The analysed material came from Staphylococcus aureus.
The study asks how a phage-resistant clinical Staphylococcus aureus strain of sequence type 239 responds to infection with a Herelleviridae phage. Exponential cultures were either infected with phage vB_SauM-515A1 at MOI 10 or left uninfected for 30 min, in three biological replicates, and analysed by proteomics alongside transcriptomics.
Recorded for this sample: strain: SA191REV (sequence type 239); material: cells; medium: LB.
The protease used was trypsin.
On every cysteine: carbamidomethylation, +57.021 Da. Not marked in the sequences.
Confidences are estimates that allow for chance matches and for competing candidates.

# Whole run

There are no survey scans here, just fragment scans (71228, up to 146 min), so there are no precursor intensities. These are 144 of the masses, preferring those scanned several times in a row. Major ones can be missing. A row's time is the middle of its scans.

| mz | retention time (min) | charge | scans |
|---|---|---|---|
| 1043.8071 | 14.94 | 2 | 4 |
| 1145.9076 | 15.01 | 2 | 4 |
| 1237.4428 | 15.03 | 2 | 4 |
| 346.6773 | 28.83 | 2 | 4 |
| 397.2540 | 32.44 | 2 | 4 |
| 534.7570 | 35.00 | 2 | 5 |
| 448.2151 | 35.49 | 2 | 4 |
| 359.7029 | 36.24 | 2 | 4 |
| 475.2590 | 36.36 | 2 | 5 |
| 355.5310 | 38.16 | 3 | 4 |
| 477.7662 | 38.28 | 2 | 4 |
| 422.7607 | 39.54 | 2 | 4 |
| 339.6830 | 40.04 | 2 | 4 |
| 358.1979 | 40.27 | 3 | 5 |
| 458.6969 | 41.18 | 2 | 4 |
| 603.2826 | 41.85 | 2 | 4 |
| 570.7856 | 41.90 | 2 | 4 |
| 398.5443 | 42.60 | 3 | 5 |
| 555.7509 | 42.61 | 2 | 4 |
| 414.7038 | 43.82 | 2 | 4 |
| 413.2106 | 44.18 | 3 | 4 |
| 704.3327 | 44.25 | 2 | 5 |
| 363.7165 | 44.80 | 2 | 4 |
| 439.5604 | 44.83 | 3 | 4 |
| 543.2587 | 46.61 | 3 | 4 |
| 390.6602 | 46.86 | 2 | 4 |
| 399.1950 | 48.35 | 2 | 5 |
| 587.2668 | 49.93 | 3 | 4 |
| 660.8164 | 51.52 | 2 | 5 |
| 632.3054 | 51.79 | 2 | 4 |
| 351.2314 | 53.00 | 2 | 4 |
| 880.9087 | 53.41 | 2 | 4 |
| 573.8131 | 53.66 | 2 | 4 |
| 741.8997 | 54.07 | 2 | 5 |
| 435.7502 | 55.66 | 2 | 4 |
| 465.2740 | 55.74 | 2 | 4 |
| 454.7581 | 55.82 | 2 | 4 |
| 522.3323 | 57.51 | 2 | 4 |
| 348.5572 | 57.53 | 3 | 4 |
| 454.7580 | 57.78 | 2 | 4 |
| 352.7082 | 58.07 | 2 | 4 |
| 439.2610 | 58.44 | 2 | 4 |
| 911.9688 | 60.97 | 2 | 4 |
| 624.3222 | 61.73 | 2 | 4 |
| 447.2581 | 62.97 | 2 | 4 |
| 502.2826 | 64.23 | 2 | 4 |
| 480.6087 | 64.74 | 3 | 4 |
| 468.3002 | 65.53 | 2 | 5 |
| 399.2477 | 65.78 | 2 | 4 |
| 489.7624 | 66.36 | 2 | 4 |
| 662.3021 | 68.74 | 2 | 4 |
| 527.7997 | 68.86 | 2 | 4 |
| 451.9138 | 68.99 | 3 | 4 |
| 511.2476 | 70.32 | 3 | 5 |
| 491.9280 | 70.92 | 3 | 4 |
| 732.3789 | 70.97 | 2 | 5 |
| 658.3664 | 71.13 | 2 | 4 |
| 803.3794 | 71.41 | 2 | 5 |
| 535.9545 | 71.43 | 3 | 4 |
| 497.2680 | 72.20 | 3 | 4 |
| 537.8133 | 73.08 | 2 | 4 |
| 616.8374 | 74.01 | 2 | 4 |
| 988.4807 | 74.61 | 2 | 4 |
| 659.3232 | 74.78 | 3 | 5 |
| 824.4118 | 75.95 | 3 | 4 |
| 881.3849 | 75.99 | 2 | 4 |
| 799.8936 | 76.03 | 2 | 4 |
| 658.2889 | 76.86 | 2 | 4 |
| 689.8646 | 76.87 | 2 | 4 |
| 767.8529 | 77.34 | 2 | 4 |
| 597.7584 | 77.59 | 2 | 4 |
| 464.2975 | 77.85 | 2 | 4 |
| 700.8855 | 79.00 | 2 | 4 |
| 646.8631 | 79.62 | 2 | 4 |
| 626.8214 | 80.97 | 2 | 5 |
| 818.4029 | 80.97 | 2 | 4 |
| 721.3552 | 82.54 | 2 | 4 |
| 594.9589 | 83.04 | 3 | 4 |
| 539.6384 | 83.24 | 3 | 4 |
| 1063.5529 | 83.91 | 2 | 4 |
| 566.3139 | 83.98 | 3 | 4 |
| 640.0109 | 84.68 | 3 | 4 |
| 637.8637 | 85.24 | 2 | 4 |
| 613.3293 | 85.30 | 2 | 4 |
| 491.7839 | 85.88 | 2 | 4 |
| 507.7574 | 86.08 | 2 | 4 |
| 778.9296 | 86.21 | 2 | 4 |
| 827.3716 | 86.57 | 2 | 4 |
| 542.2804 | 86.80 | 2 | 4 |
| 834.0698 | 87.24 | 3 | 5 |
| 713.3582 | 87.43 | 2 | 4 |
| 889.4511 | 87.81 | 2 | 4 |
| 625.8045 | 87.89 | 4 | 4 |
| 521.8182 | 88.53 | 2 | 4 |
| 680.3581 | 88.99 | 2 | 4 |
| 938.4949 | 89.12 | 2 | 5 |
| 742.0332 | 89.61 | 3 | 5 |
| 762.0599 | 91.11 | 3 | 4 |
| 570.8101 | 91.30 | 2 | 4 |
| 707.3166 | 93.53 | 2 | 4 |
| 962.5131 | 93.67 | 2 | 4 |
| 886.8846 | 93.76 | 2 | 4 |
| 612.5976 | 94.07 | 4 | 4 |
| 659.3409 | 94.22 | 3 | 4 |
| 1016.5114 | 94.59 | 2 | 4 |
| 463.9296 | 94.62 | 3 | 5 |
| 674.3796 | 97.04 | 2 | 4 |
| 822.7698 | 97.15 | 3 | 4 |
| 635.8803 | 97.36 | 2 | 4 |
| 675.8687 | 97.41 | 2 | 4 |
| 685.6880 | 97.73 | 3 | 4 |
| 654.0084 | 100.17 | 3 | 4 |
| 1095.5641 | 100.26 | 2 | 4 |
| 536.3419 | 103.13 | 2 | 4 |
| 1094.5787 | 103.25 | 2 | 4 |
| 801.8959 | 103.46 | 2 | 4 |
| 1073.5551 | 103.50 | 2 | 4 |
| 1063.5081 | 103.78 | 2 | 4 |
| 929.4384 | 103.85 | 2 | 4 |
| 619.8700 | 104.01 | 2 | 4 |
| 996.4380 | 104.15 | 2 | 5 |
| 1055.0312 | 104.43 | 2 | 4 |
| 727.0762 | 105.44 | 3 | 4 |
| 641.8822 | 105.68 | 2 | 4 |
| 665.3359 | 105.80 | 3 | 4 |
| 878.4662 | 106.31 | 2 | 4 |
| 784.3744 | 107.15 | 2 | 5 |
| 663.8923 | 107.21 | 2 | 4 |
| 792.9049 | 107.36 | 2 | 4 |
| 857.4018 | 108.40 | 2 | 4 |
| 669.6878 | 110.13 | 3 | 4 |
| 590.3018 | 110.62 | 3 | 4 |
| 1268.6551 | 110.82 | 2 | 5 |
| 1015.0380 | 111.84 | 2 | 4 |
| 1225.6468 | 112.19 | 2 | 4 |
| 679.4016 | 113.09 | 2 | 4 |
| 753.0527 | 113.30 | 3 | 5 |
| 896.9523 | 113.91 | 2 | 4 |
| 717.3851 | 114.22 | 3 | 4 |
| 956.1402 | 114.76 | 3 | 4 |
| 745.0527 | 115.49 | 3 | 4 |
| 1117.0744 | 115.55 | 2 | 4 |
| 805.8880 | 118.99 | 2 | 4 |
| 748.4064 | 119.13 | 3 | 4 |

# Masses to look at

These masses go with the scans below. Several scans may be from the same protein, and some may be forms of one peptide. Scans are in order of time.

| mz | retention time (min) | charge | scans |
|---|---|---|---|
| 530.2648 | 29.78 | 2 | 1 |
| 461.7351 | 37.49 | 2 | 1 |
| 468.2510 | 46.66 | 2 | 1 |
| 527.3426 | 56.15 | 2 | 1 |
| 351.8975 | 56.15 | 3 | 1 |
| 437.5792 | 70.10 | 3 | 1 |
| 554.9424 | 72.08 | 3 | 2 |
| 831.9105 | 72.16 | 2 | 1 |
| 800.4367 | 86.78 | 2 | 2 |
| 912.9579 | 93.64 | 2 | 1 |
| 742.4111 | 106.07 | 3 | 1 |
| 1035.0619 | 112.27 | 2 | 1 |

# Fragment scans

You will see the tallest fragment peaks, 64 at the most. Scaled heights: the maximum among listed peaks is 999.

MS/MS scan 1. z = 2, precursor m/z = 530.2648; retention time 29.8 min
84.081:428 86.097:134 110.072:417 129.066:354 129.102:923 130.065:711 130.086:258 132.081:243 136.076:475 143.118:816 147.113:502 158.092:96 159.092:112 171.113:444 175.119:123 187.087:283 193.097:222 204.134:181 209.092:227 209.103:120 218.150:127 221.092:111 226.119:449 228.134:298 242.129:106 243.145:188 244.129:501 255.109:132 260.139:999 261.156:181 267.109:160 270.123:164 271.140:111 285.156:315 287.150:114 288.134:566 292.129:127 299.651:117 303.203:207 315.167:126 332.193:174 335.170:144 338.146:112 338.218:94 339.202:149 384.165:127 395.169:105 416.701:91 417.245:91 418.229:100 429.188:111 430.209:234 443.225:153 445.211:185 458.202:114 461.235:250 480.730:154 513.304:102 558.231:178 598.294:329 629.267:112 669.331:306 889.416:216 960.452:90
Sequence: VAGYAHEQGK - 99%
Assignments: 147.113 -> y1, 204.134 -> y2, 332.193 -> y3, 461.235 -> y4, 598.294 -> y5, 299.651 -> y5^2, 669.331 -> y6, 335.170 -> y6^2, 416.701 -> y7^2, 889.416 -> y8, 445.211 -> y8^2, 960.452 -> y9, 480.730 -> y9^2, 171.113 -> b2, 228.134 -> b3, 129.102 -> y1-18, 130.086 -> y1-17, 315.167 -> y3-17, 443.225 -> y4-18, 143.118 -> a2, 292.129 -> int AGY, 338.146 -> int AHE, 395.169 -> int HEQ, 429.188 -> int GYAH, 84.081 -> imm K-17, 110.072 -> imm H, 136.076 -> imm Y

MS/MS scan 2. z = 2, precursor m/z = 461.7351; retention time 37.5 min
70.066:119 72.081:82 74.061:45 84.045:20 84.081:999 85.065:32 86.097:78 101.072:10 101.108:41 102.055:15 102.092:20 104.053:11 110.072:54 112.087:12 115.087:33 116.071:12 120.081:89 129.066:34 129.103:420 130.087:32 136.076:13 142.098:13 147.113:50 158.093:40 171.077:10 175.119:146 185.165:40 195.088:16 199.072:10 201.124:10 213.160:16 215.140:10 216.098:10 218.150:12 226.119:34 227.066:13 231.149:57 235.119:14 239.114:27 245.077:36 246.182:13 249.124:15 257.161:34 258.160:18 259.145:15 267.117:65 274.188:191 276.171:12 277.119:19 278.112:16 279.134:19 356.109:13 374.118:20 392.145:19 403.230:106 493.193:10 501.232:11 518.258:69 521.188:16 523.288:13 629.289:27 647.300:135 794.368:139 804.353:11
Sequence: KFEDEVR - 99%
Assignments: 175.119 -> y1, 274.188 -> y2, 403.230 -> y3, 518.258 -> y4, 647.300 -> y5, 794.368 -> y6, 276.171 -> b2, 158.093 -> y1-17, 257.161 -> y2-17, 501.232 -> y4-17, 629.289 -> y5-18, 258.160 -> b2-18, 259.145 -> b2-17, 101.108 -> a1, 356.109 -> int EDE-18, 374.118 -> int EDE, 392.145 -> int FED, 521.188 -> int FEDE, 72.081 -> imm V, 84.045 -> imm E-18, 84.081 -> imm K-17, 102.055 -> imm E, 112.087 -> imm R-17, 120.081 -> imm F

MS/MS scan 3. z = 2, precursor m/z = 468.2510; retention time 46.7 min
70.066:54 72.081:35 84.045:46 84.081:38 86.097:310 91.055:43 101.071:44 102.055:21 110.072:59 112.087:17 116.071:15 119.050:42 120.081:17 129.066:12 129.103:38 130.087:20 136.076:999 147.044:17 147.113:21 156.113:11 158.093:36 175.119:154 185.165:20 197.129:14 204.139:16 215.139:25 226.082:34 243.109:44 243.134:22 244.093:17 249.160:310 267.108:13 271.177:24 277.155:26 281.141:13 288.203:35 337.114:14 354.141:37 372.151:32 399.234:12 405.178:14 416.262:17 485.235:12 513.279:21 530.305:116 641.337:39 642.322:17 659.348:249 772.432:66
Sequence: YLENQIR - 99%
Assignments: 175.119 -> y1, 288.203 -> y2, 416.262 -> y3, 530.305 -> y4, 659.348 -> y5, 772.432 -> y6, 277.155 -> b2, 158.093 -> y1-17, 271.177 -> y2-17, 399.234 -> y3-17, 513.279 -> y4-17, 641.337 -> y5-18, 642.322 -> y5-17, 249.160 -> a2, 215.139 -> int LE-28, 226.082 -> int EN-18, 243.109 -> int NQ, 243.134 -> int LE, 244.093 -> int EN, 354.141 -> int ENQ-18, 372.151 -> int ENQ, 485.235 -> int LENQ, 84.045 -> imm E-18, 86.097 -> imm L/I, 101.071 -> imm Q, 102.055 -> imm E, 112.087 -> imm R-17, 136.076 -> imm Y

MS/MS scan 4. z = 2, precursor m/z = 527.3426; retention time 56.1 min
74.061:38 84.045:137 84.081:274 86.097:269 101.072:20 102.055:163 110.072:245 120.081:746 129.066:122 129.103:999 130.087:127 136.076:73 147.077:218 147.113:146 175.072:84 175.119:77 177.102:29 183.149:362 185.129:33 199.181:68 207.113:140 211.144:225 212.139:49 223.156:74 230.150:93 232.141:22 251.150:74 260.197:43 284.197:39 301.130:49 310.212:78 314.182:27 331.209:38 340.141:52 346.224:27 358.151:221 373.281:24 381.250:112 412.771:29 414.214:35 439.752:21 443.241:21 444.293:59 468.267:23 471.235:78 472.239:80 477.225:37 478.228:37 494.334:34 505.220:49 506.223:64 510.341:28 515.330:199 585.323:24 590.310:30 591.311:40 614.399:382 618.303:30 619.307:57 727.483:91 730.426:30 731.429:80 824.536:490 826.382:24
Sequence: TKPIVAIVGR - 99%
Assignments: 175.119 -> y1, 232.141 -> y2, 331.209 -> y3, 444.293 -> y4, 515.330 -> y5, 614.399 -> y6, 727.483 -> y7, 824.536 -> y8, 412.771 -> y8^2, 230.150 -> b2, 314.182 -> y3-17, 212.139 -> b2-18, 74.061 -> a1, 284.197 -> int IVA, 310.212 -> int PIV, 381.250 -> int PIVA, 494.334 -> int PIVAI, 84.081 -> imm K-17, 86.097 -> imm L/I

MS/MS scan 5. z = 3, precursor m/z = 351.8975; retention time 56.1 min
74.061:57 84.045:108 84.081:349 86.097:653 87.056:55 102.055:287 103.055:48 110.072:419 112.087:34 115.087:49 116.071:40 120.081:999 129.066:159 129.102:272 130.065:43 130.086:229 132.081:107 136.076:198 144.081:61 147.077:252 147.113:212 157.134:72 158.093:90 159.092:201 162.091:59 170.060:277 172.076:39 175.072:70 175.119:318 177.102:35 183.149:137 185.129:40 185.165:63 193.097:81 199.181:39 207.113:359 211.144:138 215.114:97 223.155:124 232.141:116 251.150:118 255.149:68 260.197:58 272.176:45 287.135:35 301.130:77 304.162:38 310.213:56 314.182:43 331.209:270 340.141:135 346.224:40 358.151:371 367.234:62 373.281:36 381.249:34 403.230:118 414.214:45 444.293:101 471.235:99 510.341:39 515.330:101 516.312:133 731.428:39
Same neutral mass as scan 4, at another charge and at about the same time. Shared peaks include scan 4's y1, y2, y3, y4 and y5.
Sequence: TKPIVAIVGR - 99%
Assignments: 175.119 -> y1, 232.141 -> y2, 331.209 -> y3, 444.293 -> y4, 515.330 -> y5, 158.093 -> y1-17, 215.114 -> y2-17, 314.182 -> y3-17, 74.061 -> a1, 346.224 -> parent-17^3, 310.213 -> int PIV, 381.249 -> int PIVA, 84.081 -> imm K-17, 86.097 -> imm L/I, 112.087 -> imm R-17

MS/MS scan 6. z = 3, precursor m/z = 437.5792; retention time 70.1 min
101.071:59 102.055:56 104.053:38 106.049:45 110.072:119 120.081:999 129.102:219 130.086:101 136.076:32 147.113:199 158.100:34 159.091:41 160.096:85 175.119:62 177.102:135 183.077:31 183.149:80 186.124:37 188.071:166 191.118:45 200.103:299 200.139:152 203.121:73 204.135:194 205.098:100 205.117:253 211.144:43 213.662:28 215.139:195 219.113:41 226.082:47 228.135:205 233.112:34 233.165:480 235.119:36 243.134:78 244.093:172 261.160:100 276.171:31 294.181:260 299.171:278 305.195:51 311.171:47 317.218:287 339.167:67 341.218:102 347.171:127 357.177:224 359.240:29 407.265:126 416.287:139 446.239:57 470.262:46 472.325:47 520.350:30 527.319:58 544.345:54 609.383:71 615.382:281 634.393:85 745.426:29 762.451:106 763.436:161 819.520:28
Sequence: GFEGTPIHIIAR - 80%; alternatively something unlisted - 20%
Assignments: 175.119 -> y1, 359.240 -> y3, 472.325 -> y4, 609.383 -> y5, 305.195 -> y5^2, 819.520 -> y7, 205.098 -> b2, 177.102 -> a2, 102.055 -> imm E, 110.072 -> imm H, 120.081 -> imm F

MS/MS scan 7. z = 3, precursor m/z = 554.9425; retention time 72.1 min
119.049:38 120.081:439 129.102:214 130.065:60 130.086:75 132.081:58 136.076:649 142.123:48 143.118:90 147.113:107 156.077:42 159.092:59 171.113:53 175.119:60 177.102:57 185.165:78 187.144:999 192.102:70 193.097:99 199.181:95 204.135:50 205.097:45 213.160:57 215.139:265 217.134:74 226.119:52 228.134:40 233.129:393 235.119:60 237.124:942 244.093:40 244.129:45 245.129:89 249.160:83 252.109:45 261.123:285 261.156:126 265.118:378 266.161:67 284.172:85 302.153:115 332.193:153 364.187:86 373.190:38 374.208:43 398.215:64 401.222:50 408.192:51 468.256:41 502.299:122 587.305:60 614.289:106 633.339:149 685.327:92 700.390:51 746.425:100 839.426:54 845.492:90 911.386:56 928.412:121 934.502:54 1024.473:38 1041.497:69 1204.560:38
Sequence: TLFPYINEASENHK - 99%
Assignments: 147.113 -> y1, 284.172 -> y2, 398.215 -> y3, 614.289 -> y5, 685.327 -> y6, 928.412 -> y8, 1041.497 -> y9, 1204.560 -> y10, 215.139 -> b2, 129.102 -> y1-18, 130.086 -> y1-17, 266.161 -> y2-18, 911.386 -> y8-17, 1024.473 -> y9-17, 187.144 -> a2, 374.208 -> int PYI, 408.192 -> int FPY, 120.081 -> imm F, 136.076 -> imm Y
Another precursor seems to contribute: TYVIMGIANK [z=2] - 261.156 -> y2, 265.118 -> b2, 332.193 -> y3, 364.187 -> b3, 502.299 -> y5, 633.339 -> y6, 746.425 -> y7, 845.492 -> y8

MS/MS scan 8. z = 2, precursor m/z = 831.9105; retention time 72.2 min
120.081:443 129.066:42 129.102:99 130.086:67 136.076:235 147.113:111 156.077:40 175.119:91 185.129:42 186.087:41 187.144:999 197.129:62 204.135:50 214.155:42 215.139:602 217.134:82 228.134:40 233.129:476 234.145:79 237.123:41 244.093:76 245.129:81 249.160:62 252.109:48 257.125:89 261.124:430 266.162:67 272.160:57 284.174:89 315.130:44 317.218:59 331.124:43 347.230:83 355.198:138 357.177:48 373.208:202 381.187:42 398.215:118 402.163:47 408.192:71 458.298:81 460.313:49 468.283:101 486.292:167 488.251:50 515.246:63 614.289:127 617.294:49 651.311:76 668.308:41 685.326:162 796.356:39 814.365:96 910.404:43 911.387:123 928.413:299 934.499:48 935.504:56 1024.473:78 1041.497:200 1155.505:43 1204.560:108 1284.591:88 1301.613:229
The same neutral mass as scan 7, in a different charge state and at about the same time. The peaks in common include that scan's y1, y2, y3, y5, y6, y8, y9 and y10.
Sequence: TLFPYINEASENHK - 99%
Assignments: 147.113 -> y1, 284.174 -> y2, 398.215 -> y3, 614.289 -> y5, 685.326 -> y6, 814.365 -> y7, 928.413 -> y8, 1041.497 -> y9, 1204.560 -> y10, 1301.613 -> y11, 651.311 -> y11^2, 215.139 -> b2, 129.102 -> y1-18, 130.086 -> y1-17, 266.162 -> y2-18, 381.187 -> y3-17, 796.356 -> y7-18, 910.404 -> y8-18, 911.387 -> y8-17, 1024.473 -> y9-17, 1284.591 -> y11-17, 197.129 -> b2-18, 187.144 -> a2, 217.134 -> int FP-28, 228.134 -> int IN, 233.129 -> int PY-28, 244.093 -> int NE, 245.129 -> int FP, 252.109 -> int NH, 261.124 -> int PY, 315.130 -> int NEA, 331.124 -> int SEN, 357.177 -> int INE, 402.163 -> int NEAS, 408.192 -> int FPY, 488.251 -> int PYIN, 617.294 -> int PYINE, 120.081 -> imm F, 136.076 -> imm Y

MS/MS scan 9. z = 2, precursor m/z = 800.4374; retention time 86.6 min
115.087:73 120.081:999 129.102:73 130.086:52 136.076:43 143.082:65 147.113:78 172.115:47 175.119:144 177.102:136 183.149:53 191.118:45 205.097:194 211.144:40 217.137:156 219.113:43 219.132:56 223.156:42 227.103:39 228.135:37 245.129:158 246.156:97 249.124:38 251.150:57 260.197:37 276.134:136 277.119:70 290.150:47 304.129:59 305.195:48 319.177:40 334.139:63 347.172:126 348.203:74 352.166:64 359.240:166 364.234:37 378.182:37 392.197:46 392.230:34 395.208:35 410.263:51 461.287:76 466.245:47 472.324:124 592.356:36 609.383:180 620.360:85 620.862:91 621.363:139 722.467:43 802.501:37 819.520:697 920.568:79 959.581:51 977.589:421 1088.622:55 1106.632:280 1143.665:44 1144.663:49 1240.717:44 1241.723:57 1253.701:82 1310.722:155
Sequence: AAFGFEGTPIHIIAR - 99%
Assignments: 175.119 -> y1, 246.156 -> y2, 359.240 -> y3, 472.324 -> y4, 609.383 -> y5, 722.467 -> y6, 819.520 -> y7, 410.263 -> y7^2, 920.568 -> y8, 977.589 -> y9, 1106.632 -> y10, 1253.701 -> y11, 1310.722 -> y12, 143.082 -> b2, 290.150 -> b3, 347.172 -> b4, 592.356 -> y5-17, 802.501 -> y7-17, 959.581 -> y9-18, 1088.622 -> y10-18, 115.087 -> a2, 319.177 -> a4, 177.102 -> int FG-28, 183.149 -> int PI-28, 191.118 -> int AF-28, 205.097 -> int FG, 211.144 -> int PI, 219.113 -> int AF, 223.156 -> int IH-28, 249.124 -> int FE-28, 251.150 -> int IH, 276.134 -> int AFG, 277.119 -> int FE, 334.139 -> int GFE, 348.203 -> int PIH, 352.166 -> int FGF, 364.234 -> int IHI, 461.287 -> int PIHI, 120.081 -> imm F

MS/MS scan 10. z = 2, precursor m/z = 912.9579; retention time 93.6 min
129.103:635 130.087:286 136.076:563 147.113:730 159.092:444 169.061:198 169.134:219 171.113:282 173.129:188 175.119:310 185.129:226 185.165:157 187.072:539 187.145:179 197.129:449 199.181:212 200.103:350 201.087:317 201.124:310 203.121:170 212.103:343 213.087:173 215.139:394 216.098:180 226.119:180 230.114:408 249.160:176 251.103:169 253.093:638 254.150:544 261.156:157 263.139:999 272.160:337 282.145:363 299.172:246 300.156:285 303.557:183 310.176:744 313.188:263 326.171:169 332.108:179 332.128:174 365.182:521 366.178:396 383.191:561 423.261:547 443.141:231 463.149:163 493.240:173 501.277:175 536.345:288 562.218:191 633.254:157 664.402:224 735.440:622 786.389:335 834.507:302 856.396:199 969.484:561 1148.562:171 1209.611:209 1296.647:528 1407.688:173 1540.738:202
Sequence: EGLTQSDEMVAQILYK - 99%
Assignments: 147.113 -> y1, 310.176 -> y2, 423.261 -> y3, 536.345 -> y4, 664.402 -> y5, 735.440 -> y6, 834.507 -> y7, 1209.611 -> y10, 1296.647 -> y11, 187.072 -> b2, 300.156 -> b3, 129.103 -> y1-18, 130.087 -> y1-17, 1407.688 -> y12-17, 169.061 -> b2-18, 282.145 -> b3-18, 383.191 -> b4-18, 272.160 -> a3, 299.172 -> int VAQ, 313.188 -> int AQI, 332.108 -> int SDE, 463.149 -> int SDEM, 136.076 -> imm Y

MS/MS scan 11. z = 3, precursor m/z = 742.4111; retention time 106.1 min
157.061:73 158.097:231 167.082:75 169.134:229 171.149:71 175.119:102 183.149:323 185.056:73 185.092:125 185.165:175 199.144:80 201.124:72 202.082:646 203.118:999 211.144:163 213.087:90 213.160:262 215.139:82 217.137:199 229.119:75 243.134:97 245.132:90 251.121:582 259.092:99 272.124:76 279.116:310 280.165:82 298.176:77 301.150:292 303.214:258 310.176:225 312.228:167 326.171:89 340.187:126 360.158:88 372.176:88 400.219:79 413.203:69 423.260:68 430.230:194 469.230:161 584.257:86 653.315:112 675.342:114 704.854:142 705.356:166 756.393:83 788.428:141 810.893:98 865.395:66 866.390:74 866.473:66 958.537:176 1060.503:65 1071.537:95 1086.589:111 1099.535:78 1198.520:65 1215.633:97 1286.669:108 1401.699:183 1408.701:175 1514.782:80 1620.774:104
Sequence: SNVVLVVIDAEQGIIEQDKR - 99%
Assignments: 175.119 -> y1, 303.214 -> y2, 675.342 -> y5, 788.428 -> y6, 958.537 -> y8, 1086.589 -> y9, 1215.633 -> y10, 1286.669 -> y11, 1401.699 -> y12, 1514.782 -> y13, 202.082 -> b2, 301.150 -> b3, 400.219 -> b4, 185.056 -> b2-17, 312.228 -> int VVL

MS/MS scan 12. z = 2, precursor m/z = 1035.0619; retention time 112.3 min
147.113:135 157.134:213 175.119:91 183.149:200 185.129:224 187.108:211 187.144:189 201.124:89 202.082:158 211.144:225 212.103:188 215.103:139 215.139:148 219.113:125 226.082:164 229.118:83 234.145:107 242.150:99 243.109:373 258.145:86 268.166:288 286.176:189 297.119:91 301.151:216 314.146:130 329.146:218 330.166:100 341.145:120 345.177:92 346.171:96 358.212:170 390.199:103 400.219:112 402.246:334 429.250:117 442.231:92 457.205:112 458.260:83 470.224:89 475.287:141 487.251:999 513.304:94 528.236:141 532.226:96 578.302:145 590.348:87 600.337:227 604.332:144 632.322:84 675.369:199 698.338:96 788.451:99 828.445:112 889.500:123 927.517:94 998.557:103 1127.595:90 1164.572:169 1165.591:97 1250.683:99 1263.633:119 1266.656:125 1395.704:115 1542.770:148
Relative to scan 11, this peptide measures about 156.10 Da lighter. The peaks in common include scan 11's b2, b3 and b4. Shifted by that mass: that scan's y2 to 147.113 (y1 here), y6 to 632.322 (y5 here).
Sequence: SNVVLVVIDAEQGIIEQDK - 90%
Assignments: 147.113 -> y1, 390.199 -> y3, 632.322 -> y5, 202.082 -> b2, 301.151 -> b3, 400.219 -> b4, 513.304 -> b5

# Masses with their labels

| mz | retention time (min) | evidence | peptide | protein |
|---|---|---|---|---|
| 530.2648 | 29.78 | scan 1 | VAGYAHEQGK | der |
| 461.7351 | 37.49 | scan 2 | KFEDEVR | der |
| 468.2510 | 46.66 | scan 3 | YLENQIR | der |
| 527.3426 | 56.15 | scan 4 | TKPIVAIVGR | der |
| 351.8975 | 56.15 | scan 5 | TKPIVAIVGR | der |
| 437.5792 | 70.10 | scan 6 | GFEGTPIHIIAR (uncertain) | der, if the peptide is right |
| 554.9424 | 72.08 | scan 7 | TLFPYINEASENHK | der |
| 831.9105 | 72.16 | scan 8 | TLFPYINEASENHK | der |
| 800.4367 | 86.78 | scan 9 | AAFGFEGTPIHIIAR | der |
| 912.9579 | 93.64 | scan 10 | EGLTQSDEMVAQILYK | der |
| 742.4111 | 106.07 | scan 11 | SNVVLVVIDAEQGIIEQDKR | der |
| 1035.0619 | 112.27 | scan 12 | SNVVLVVIDAEQGIIEQDK | der |

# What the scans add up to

- Scans 1, 2, 3, 4, 5, 7, 8, 9, 10, 11 and 12: 9 peptides of GTPase Der (der, P64059). These scans cover residues 2-11, 94-109, 258-287, 308-314, 338-351 and 412-433 of its 436 residues. Scan 6 may belong here too.